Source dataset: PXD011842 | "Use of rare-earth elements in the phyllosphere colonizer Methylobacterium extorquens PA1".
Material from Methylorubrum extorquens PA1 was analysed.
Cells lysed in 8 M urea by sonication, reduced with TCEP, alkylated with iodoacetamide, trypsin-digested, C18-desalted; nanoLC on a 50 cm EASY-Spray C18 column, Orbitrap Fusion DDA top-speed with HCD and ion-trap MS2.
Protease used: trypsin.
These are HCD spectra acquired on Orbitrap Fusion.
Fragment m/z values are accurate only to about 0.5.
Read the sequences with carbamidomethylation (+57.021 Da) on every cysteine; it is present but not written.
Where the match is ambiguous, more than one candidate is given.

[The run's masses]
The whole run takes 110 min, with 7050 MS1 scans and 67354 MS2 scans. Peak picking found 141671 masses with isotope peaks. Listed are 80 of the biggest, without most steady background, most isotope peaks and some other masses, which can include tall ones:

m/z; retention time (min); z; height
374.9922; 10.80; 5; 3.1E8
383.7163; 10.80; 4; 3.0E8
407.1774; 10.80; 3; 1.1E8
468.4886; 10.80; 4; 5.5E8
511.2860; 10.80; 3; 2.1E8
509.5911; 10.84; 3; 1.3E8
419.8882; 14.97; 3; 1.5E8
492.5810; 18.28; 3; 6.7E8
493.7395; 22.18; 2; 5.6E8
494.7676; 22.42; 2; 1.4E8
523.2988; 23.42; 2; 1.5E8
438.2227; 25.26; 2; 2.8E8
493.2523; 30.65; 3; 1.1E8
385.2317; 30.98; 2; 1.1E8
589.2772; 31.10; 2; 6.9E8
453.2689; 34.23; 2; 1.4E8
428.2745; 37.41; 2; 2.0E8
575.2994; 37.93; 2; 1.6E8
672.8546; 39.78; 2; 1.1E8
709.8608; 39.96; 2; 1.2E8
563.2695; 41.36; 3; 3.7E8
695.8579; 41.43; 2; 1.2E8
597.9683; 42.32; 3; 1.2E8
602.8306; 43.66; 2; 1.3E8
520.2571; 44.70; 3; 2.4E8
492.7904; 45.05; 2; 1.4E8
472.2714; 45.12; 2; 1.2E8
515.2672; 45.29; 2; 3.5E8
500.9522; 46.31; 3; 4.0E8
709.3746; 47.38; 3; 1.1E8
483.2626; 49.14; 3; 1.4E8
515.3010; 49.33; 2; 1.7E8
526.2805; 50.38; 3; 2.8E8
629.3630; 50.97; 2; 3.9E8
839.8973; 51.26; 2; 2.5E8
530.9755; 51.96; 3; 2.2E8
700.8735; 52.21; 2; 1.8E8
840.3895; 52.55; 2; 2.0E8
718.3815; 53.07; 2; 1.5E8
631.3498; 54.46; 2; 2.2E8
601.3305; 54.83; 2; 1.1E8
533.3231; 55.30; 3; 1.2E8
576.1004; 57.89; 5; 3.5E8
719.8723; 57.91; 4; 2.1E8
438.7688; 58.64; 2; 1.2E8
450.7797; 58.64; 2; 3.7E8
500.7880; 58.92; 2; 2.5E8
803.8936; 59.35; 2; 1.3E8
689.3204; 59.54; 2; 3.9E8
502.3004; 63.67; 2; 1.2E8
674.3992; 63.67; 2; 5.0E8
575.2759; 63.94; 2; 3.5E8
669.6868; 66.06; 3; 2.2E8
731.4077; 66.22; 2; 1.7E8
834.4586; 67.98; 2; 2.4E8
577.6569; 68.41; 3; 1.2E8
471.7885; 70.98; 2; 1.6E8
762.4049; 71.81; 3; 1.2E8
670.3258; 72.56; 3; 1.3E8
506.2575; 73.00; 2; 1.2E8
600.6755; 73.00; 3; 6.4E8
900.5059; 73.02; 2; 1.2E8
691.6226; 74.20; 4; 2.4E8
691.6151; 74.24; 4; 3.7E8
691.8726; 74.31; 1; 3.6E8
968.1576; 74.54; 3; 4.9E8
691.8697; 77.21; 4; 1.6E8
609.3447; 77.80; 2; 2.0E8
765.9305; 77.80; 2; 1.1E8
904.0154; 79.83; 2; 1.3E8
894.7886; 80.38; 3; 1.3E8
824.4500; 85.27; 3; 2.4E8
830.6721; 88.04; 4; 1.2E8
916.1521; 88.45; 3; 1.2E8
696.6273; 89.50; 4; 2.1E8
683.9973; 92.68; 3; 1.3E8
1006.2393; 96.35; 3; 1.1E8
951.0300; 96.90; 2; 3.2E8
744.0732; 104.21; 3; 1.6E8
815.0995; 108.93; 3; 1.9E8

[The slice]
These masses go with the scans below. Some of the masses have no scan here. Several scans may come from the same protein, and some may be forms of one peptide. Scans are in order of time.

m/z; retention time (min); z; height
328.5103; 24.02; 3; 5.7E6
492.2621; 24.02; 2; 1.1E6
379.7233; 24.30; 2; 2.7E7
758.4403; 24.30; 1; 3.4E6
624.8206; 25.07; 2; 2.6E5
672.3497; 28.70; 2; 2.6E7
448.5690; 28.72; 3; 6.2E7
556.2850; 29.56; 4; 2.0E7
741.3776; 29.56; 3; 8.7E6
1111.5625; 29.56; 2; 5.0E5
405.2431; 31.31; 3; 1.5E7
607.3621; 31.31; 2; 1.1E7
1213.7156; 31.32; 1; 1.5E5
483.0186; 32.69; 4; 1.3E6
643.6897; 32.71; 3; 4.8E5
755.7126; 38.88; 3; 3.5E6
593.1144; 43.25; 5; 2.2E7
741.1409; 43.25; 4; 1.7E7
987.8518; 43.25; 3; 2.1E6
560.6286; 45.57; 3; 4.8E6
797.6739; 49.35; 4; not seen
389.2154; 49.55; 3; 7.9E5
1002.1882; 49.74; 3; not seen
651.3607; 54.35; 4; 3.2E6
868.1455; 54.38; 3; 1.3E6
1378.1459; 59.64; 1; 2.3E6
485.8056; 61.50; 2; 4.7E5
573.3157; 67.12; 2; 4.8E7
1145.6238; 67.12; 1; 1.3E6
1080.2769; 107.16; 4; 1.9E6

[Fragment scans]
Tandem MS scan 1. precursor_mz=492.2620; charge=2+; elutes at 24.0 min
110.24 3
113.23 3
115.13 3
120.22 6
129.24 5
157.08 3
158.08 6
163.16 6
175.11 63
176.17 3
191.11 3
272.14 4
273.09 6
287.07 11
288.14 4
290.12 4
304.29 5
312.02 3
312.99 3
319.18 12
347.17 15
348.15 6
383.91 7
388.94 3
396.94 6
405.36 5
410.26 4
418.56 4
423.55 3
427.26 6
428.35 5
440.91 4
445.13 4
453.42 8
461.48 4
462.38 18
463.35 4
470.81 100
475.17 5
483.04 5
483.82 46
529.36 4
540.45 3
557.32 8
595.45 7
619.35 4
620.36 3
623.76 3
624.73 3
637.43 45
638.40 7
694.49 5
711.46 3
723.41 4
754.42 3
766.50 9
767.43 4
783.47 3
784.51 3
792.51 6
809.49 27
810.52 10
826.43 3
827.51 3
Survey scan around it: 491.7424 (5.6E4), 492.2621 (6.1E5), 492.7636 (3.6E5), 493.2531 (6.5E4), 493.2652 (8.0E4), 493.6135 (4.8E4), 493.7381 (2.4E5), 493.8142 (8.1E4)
Ion assignments: y1 = 175.11; y2 = 290.12; y5 = 637.43; b1 = 191.11; b2 = 347.17; b4 = 557.32; b5 = 694.49; b6 = 809.49; y1-H2O = 157.08; y1-NH3 = 158.08; y2-H2O = 272.14; y2-NH3 = 273.09; y5-H2O = 619.35; a1 = 163.16; a2 = 319.18; a4 = 529.36; y5 M+1 = 638.40; b6 M+1 = 810.52
Top hit: (+43.01)-FRPLHDR (0.85)

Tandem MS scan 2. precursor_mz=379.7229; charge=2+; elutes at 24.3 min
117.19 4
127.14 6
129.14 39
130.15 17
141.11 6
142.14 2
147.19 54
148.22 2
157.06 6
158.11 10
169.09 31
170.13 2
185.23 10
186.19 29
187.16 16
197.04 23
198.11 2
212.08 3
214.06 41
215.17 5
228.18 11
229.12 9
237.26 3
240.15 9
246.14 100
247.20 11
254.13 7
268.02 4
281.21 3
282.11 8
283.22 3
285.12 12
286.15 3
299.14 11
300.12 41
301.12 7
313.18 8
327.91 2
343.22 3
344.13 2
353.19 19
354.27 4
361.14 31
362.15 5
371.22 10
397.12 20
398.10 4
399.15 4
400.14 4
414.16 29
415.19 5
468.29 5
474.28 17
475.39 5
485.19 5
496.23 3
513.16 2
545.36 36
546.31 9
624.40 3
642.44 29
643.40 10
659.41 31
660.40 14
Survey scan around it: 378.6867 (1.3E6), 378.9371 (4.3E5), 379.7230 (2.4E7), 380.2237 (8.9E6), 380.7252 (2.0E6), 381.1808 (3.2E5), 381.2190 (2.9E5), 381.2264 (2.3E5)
Ion assignments: y1 = 147.19; y2 = 246.14; y3 = 361.14; y4 = 474.28; y5 = 545.36; y6 = 659.41; b2 = 214.06; b3 = 285.12; b5 = 513.16; y1-H2O = 129.14; y2-H2O = 228.18; y3-H2O = 343.22; b2-NH3 = 197.04; b3-NH3 = 268.02; b5-NH3 = 496.23; a2 = 186.19; y3 M+1 = 362.15; y4 M+1 = 475.39; y5 M+1 = 546.31; y6 M+1 = 660.40
Top hit: VNALDVK (0.99)

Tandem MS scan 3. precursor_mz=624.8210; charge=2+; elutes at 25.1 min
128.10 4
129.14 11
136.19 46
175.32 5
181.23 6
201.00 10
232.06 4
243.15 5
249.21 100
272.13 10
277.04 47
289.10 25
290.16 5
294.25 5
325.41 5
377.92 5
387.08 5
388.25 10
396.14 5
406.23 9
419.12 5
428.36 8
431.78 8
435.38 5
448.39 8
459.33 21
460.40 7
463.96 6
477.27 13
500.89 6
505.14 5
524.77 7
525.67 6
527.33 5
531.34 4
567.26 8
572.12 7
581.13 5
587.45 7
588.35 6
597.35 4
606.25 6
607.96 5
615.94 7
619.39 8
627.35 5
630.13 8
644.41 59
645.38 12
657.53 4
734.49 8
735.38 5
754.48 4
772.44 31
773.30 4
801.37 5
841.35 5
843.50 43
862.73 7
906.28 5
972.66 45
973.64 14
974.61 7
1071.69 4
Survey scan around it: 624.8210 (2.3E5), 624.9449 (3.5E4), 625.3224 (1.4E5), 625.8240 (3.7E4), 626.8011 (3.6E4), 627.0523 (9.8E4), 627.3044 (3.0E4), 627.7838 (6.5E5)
Ion assignments: y2 = 232.06; y3 = 289.10; y5 = 459.33; y6²⁺ = 294.25; y7 = 644.41; y8 = 772.44; y9 = 843.50; y10 = 972.66; b2 = 277.04; b3 = 406.23; b4 = 477.27; y3-NH3 = 272.13; y7-NH3 = 627.35; a2 = 249.21; y4 or b3-H2O = 388.25; prec-H2O²⁺ = 615.94; y5 M+1 = 460.40; y7 M+1 = 645.38; y10 M+1 = 973.64
Top hit: YIEAQGQAVGGR (0.99)

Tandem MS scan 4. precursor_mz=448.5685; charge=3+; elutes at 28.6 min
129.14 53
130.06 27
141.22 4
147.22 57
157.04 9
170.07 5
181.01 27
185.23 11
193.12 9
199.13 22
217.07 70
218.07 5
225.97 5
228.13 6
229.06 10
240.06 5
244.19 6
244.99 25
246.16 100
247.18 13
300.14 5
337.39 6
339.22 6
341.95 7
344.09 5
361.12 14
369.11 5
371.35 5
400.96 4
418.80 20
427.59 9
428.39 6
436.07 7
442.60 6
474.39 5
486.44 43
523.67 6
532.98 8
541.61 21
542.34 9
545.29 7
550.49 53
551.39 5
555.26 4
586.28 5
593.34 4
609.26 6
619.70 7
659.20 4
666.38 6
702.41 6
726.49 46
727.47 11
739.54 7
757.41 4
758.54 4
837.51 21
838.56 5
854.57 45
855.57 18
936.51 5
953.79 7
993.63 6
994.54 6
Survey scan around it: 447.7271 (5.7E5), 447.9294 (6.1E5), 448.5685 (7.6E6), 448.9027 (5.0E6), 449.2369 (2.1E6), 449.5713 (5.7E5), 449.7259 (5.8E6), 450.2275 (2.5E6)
Compared with scan 2, the neutral mass is about 585.25 Da heavier. Shared peaks include that scan's y1, y2, y3, y4, y5 and y6.
Ion assignments: y1 = 147.22; y2 = 246.16; y3 = 361.12; y3²⁺ = 181.01; y4 = 474.39; y5 = 545.29; y6 = 659.20; y7 = 758.54; y9²⁺ = 486.44; y10²⁺ = 550.49; b2 = 244.99; b5 = 586.28; y1-H2O = 129.14; y2-NH3 = 229.06; y3-NH3 = 344.09; a2 = 217.07
Top hit: DEQGRVNALDVK (0.99)

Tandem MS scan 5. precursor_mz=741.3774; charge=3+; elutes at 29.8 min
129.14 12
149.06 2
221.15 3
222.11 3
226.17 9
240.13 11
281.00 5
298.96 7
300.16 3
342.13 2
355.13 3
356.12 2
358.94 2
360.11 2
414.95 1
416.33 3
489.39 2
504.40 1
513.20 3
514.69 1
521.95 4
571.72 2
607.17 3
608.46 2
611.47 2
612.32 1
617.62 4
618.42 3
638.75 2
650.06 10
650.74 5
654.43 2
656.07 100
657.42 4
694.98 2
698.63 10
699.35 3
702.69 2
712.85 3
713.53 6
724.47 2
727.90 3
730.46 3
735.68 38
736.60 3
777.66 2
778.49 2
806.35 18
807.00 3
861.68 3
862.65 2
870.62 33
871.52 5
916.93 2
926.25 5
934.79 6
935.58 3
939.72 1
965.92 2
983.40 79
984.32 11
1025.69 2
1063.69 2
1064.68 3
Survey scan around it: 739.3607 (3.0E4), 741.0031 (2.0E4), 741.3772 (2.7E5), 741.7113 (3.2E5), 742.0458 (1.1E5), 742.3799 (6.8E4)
Ion assignments: y4 = 489.39; y7²⁺ = 416.33; y10²⁺ = 521.95; y14²⁺ = 712.85; y16²⁺ = 806.35; y17²⁺ = 870.62; y18²⁺ = 934.79; y19²⁺ = 983.40; y20³⁺ = 698.63; b3 = 355.13; b2-H2O = 240.13; y19-H2O³⁺ or y19-NH3³⁺ = 650.06; y19³⁺ or y13²⁺ = 656.07; prec-H2O³⁺ = 735.68
Top hit: EKPQEGEIVAVGPGARDEQGR (0.99)

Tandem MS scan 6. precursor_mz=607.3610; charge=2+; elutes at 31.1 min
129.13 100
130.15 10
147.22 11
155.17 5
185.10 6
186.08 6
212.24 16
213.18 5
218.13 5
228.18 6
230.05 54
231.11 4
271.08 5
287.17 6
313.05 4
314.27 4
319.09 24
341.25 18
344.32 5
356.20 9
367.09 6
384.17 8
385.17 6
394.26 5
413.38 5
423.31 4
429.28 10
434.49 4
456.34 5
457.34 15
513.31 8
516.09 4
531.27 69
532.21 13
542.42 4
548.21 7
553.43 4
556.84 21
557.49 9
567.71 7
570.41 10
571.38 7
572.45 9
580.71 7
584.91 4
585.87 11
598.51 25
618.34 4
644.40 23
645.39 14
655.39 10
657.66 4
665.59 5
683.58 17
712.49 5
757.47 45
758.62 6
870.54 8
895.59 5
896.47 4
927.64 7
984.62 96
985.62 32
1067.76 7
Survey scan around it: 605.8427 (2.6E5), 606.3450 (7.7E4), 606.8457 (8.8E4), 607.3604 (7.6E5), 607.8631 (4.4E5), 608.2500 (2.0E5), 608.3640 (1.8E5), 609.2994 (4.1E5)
Ion assignments: y1 = 147.22; y2 = 218.13; y3 = 319.09; y5 = 531.27; y6 = 644.40; y7 = 757.47; y8 = 870.54; y9 = 927.64; y10 = 984.62; y11²⁺ = 556.84; b2 = 230.05; b3 = 287.17; b4 = 344.32; b5 = 457.34; b6 = 570.41; b7 = 683.58; b9 = 895.59; b11 = 1067.76; y1-H2O = 129.13; y5-H2O = 513.31; b2-H2O = 212.24; b6-NH3 = 553.43; b7-H2O = 665.59; a5 = 429.28; a6 = 542.42; prec-H2O²⁺ = 598.51; y5 M+1 = 532.21; y7 M+1 = 758.62; b9 M+1 = 896.47; y10 M+1 = 985.62
Top hit: TKGGIIIPDTAK (0.99)

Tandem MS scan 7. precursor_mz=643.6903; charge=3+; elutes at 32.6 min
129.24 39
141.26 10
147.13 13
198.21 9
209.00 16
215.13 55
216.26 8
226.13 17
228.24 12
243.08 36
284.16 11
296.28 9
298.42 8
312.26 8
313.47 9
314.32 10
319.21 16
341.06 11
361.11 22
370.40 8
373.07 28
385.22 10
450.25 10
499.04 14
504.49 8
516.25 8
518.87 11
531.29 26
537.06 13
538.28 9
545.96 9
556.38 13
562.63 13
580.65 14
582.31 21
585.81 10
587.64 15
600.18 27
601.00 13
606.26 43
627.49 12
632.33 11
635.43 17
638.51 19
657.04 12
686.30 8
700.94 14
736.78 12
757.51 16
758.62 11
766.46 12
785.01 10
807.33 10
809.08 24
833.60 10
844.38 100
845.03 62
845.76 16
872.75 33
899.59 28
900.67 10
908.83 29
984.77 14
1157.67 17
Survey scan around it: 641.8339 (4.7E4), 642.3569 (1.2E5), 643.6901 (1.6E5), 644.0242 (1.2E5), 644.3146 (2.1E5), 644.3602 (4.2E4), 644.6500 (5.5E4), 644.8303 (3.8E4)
Relative to scan 6, the neutral mass is about 715.34 Da heavier. Recurring here: that scan's y1, y3, y5, y7 and y10.
Ion assignments: y1 = 147.13; y3 = 319.21; y5 = 531.29; y7 = 757.51; y10 = 984.77; y16²⁺ = 844.38; y17²⁺ = 908.83; y17³⁺ = 606.26; b2 = 243.08; y1-H2O = 129.24; b3-H2O = 312.26; a2 = 215.13
Top hit: IESEEKTKGGIIIPDTAK (0.90)

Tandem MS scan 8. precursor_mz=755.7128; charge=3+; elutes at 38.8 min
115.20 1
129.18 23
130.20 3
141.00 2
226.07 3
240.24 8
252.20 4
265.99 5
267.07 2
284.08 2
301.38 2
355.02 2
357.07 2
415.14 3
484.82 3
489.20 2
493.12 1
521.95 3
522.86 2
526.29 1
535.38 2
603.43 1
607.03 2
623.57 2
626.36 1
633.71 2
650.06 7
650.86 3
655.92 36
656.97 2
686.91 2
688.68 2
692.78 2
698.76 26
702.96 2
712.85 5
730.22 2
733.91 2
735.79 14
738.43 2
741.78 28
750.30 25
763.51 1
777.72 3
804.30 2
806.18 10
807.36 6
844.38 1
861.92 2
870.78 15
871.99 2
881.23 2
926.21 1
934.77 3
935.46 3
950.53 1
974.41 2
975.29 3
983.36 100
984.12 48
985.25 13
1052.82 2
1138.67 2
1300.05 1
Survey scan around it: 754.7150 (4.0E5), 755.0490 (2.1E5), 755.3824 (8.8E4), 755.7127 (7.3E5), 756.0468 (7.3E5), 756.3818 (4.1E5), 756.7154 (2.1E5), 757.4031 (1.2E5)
Against scan 5, this peptide measures about 43.01 Da heavier. Recurring here: that scan's y4, y10²⁺, y16²⁺, y17²⁺, y18²⁺ and y19²⁺.
Ion assignments: y4 = 489.20; y10²⁺ = 521.95; y15²⁺ = 777.72; y16²⁺ = 806.18; y17²⁺ = 870.78; y18²⁺ = 934.77; y19²⁺ = 983.36; y19³⁺ = 655.92
Top hit: EK(+43.01)PQEGEIVAVGPGARDEQGR (0.60); alternatively (+43.01)-EKPQEGEIVAVGPGARDEQGR (0.30)
These differ only in where the modification sits.

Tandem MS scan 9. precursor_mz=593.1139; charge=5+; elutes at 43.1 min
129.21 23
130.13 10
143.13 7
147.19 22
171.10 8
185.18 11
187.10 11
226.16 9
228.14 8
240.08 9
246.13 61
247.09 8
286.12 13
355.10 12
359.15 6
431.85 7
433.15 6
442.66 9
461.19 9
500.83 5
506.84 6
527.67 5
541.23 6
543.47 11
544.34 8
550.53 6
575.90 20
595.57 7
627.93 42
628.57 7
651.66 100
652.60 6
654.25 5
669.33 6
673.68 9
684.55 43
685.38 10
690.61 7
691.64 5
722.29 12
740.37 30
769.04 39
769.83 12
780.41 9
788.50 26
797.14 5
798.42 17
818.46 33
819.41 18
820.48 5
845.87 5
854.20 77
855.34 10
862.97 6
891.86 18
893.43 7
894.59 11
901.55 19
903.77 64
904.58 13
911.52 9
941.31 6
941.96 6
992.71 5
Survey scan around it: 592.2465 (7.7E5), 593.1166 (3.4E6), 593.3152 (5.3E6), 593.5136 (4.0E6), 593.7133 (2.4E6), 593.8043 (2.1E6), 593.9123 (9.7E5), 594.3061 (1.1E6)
Compared with scan 4, the neutral mass is about 1617.85 Da heavier. Shared peaks include that scan's y1, y2 and y10²⁺.
Ion assignments: y1 = 147.19; y2 = 246.13; y10²⁺ = 550.53; y15³⁺ = 543.47; y16²⁺ = 862.97; y16³⁺ = 575.90; y17²⁺ = 891.86; y18²⁺ = 941.31; y18³⁺ = 627.93; y19³⁺ = 651.66; y20³⁺ = 684.55; y21³⁺ = 722.29; b3 = 355.10; b6 = 669.33; b7 = 798.42; b8 = 911.52; y1-H2O = 129.21; y2-H2O = 228.14; y16-H2O²⁺ = 854.20; b2-H2O = 240.08; b7-H2O = 780.41; b8-H2O = 893.43
Top hit: EKPQEGEIVAVGPGARDEQGRVNALDVK (0.98)

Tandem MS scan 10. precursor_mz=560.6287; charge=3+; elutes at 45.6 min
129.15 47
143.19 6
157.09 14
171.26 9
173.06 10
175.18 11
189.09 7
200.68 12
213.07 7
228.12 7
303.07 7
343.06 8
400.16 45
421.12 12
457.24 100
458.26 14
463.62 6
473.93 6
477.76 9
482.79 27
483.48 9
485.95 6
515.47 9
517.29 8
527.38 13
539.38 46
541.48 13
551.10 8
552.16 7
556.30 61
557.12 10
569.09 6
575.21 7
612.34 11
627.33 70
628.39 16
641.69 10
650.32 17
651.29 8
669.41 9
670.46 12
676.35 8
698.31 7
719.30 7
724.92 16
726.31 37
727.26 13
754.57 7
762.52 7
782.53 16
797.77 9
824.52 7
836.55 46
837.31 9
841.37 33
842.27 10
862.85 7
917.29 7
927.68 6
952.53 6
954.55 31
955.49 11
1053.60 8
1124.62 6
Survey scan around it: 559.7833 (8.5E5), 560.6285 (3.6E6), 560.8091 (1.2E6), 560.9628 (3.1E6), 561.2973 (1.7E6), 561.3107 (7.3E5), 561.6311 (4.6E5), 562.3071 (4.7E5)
Ion assignments: none
Top hit: none found

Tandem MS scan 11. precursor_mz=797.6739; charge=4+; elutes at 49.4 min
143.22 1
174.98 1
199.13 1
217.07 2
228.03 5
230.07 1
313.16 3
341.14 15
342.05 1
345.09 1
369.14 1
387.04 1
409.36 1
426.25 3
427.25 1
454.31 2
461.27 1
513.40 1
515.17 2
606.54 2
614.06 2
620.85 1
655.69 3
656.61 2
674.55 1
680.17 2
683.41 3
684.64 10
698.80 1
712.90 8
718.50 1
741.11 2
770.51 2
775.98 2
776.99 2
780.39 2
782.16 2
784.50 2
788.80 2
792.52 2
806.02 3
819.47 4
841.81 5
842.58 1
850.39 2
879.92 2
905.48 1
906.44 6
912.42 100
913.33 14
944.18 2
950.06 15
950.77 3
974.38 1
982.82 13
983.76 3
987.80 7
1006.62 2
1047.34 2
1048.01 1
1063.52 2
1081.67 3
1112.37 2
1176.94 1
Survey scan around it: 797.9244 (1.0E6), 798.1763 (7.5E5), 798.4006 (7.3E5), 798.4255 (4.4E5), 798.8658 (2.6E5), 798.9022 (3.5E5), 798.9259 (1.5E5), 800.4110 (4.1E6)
Ion assignments: y14²⁺ = 712.90; y16²⁺ = 806.02; y19²⁺ = 982.82; y19³⁺ = 655.69; y20²⁺ = 1047.34; y26³⁺ = 912.42; y27³⁺ = 950.06; y28³⁺ = 987.80; b3 = 228.03; b4 = 341.14; b5 = 454.31; a4 = 313.16; a5 = 426.25
Top hit: GGIIIPDTAKEKPQEGEIVAVGPGARDEQGR (0.99)

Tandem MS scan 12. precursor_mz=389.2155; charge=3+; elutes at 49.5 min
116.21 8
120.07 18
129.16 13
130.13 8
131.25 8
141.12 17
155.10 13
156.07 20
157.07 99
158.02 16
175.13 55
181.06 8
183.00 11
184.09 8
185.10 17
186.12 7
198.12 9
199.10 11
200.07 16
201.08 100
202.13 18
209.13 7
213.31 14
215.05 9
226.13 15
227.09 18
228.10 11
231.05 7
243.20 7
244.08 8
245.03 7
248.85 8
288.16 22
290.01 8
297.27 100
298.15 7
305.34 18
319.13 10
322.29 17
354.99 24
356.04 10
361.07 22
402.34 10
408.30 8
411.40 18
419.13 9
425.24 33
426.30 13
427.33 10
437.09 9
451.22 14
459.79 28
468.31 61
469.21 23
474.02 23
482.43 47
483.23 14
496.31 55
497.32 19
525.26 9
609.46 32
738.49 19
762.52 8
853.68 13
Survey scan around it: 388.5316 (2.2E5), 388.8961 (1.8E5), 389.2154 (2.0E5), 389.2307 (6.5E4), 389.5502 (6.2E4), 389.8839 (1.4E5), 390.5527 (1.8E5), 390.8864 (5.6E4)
Ion assignments: y1 = 175.13; y2 = 288.16; y3 = 425.24; y3²⁺ = 213.31; y4 = 496.31; y4²⁺ = 248.85; y5 = 609.46; y5²⁺ = 305.34; y6 = 738.49; b2 = 185.10; y3-NH3 = 408.30; y8-H2O²⁺ = 482.43; y1-H2O or a2 = 157.07; y3 M+1 = 426.30; y4 M+1 = 497.32
Top hit: ALQDELAHLR (0.99)

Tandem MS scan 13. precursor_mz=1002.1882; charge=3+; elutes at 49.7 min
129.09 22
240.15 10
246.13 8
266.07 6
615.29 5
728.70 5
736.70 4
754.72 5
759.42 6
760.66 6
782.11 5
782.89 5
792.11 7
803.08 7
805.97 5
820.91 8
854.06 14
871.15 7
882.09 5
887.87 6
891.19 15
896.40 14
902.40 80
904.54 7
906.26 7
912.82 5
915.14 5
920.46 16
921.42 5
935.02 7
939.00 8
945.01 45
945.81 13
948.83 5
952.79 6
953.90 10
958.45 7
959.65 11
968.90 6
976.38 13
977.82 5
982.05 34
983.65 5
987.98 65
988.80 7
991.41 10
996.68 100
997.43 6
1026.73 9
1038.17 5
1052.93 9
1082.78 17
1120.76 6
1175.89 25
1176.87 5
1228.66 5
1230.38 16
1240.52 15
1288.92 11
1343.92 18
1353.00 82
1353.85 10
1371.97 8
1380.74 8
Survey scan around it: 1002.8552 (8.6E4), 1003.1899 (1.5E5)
Ion assignments: y2 = 246.13; y11 = 1228.66; y17²⁺ = 891.19; y19²⁺ = 976.38; y21²⁺ = 1082.78; y23²⁺ = 1175.89; y24²⁺ = 1240.52; y26²⁺ = 1353.00; y26³⁺ = 902.40; b23²⁺ = 1230.38; b23³⁺ = 820.91; b26³⁺ = 920.46; y1-H2O = 129.09; y16-H2O²⁺ = 854.06; y8-H2O or y26-H2O³⁺ = 896.40; b18²⁺ or b27³⁺ = 953.90; y12 or y26-H2O²⁺ = 1343.92
Top hit: EK(+43.01)PQEGEIVAVGPGARDEQGRVNALDVK (0.15); alternatively (+43.01)-EKPQEGEIVAVGPGARDEQGRVNALDVK (0.10)
These differ only in where the modification sits.

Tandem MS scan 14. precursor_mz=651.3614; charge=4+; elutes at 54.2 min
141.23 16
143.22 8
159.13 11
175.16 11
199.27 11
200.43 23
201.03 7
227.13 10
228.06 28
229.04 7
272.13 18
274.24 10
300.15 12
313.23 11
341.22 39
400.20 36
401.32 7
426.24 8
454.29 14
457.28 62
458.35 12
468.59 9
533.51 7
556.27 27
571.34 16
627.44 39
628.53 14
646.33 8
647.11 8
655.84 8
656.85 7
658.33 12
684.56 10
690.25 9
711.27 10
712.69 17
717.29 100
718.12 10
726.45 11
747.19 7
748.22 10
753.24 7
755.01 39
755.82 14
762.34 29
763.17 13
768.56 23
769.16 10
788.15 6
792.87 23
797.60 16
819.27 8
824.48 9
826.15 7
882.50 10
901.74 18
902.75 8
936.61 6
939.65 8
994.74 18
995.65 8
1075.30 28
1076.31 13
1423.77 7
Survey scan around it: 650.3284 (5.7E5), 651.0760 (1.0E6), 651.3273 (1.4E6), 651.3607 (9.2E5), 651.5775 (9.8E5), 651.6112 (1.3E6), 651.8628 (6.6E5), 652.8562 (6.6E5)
Relative to scan 11, this peptide measures about 585.25 Da lighter. Shared peaks include that scan's b4 and b5. Moved by the same mass, divided by the ion's charge: that scan's y19²⁺ to 690.25 (y14²⁺ here), y26³⁺ to 717.29 (y21³⁺ here).
Ion assignments: y1 = 175.16; y4 = 400.20; y5 = 457.28; y6 = 556.27; y7 = 627.44; y8 = 726.45; y14²⁺ = 690.25; y16²⁺ = 819.27; y19³⁺ = 646.33; y21²⁺ = 1075.30; y21³⁺ = 717.29; b4 = 341.22; b5 = 454.29; b17²⁺ = 882.50; a4 = 313.23; a5 = 426.24; b3 or y2-H2O = 228.06; prec-H2O⁴⁺ = 647.11; y4 M+1 = 401.32; y5 M+1 = 458.35; y7 M+1 = 628.53
Top hit: GGIIIPDTAKEKPQEGEIVAVGPGAR (0.99)

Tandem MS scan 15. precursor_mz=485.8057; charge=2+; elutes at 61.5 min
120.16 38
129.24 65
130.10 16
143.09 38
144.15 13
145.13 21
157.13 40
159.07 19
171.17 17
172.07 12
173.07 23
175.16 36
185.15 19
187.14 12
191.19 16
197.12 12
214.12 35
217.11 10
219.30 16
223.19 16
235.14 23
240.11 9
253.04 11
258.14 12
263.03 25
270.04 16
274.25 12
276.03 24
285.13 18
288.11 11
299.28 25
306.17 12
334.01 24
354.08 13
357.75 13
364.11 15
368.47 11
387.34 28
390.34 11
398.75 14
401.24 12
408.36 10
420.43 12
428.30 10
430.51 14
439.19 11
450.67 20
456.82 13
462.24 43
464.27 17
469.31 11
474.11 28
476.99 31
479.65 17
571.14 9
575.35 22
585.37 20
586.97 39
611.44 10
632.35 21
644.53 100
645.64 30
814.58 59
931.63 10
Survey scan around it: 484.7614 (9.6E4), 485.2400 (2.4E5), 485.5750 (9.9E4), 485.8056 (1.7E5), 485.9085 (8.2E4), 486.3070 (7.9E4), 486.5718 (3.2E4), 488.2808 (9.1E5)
Ion assignments: y1 = 175.16; y2 = 274.25; y3 = 387.34; y6 = 644.53; y8 = 814.58; b2 = 157.13; b3 = 214.12; a2 = 129.24; a4 = 299.28; prec-H2O²⁺ = 476.99; y6 M+1 = 645.64
Top hit: GVGLGLSIVR (0.99)

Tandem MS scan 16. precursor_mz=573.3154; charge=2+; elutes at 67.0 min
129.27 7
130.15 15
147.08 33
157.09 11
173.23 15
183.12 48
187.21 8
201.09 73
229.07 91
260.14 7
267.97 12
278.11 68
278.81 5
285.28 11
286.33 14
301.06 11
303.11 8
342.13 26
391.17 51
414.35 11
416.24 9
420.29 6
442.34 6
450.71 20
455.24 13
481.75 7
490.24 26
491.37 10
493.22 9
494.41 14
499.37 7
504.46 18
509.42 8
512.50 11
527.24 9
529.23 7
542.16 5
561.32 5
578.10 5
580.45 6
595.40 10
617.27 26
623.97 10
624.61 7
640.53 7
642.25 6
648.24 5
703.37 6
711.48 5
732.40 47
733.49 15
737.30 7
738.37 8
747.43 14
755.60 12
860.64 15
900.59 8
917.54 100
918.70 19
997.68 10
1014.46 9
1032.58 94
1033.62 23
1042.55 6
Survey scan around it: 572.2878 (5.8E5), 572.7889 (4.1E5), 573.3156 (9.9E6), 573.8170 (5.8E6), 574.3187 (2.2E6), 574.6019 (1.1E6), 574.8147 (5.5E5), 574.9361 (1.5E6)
Ion assignments: y1 = 147.08; y2 = 278.11; y3 = 391.17; y4 = 504.46; y5 = 617.27; y6 = 732.40; y7 = 860.64; y8 = 917.54; y9 = 1032.58; b2 = 229.07; b3 = 286.33; b4 = 414.35; b5 = 529.23; b6 = 642.25; y2-H2O = 260.14; y8-NH3 = 900.59; y9-H2O = 1014.46; b3-H2O = 267.97; b7-H2O = 737.30; b7-NH3 = 738.37; a2 = 201.09; y6 M+1 = 733.49; y8 M+1 = 918.70; y9 M+1 = 1033.62
Top hit: IDGQDLLIMK (0.99)

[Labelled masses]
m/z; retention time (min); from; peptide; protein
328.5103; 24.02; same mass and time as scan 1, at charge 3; (+43.01)-FRPLHDR; groS
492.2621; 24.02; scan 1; (+43.01)-FRPLHDR; groS
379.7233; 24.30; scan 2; VNALDVK; groS
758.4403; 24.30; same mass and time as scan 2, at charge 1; VNALDVK; groS
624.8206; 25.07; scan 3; YIEAQGQAVGGR; histidine kinase (A0A2N9AK15)
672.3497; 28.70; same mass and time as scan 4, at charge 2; DEQGRVNALDVK; groS
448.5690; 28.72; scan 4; DEQGRVNALDVK; groS
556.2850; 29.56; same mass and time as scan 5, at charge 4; EKPQEGEIVAVGPGARDEQGR; groS
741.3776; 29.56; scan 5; EKPQEGEIVAVGPGARDEQGR; groS
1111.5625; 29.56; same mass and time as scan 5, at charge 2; EKPQEGEIVAVGPGARDEQGR; groS
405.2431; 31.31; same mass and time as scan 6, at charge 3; TKGGIIIPDTAK; groS
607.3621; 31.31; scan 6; TKGGIIIPDTAK; groS
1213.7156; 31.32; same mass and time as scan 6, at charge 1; TKGGIIIPDTAK; groS
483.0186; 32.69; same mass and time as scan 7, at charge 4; IESEEKTKGGIIIPDTAK; groS
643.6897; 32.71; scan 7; IESEEKTKGGIIIPDTAK; groS
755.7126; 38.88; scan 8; EK(+43.01)PQEGEIVAVGPGARDEQGR (site uncertain); groS
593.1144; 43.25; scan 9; EKPQEGEIVAVGPGARDEQGRVNALDVK; groS
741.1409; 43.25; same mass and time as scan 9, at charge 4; EKPQEGEIVAVGPGARDEQGRVNALDVK; groS
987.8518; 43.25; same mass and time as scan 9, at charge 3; EKPQEGEIVAVGPGARDEQGRVNALDVK; groS
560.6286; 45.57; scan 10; unknown; -
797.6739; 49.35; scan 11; GGIIIPDTAKEKPQEGEIVAVGPGARDEQGR; groS
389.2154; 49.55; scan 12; ALQDELAHLR; histidine kinase (A0A2N9AK15)
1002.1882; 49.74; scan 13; EK(+43.01)PQEGEIVAVGPGARDEQGRVNALDVK (only a guess); groS, if the peptide is right
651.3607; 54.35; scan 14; GGIIIPDTAKEKPQEGEIVAVGPGAR; groS
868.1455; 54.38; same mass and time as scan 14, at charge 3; GGIIIPDTAKEKPQEGEIVAVGPGAR; groS
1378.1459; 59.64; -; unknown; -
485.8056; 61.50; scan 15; GVGLGLSIVR; histidine kinase (A0A2N9AK15)
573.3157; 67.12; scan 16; IDGQDLLIMK; groS
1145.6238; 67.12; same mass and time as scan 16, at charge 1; IDGQDLLIMK; groS
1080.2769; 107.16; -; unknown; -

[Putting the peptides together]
- Scans 1, 2, 4, 5, 6, 7, 8, 9, 11, 14 and 16: 10 peptides of Co-chaperonin GroES (groS, A0A2N9AI53, Methylorubrum extorquens). These scans cover residues 24-30, 36-81 and 98-107 of its 117 residues. Scan 13 may belong here too.
- Scans 3, 12 and 15: 3 peptides of histidine kinase (TK0001_0898, A0A2N9AK15, Methylorubrum extorquens). These scans cover residues 79-88, 186-197 and 791-800 of its 842 residues.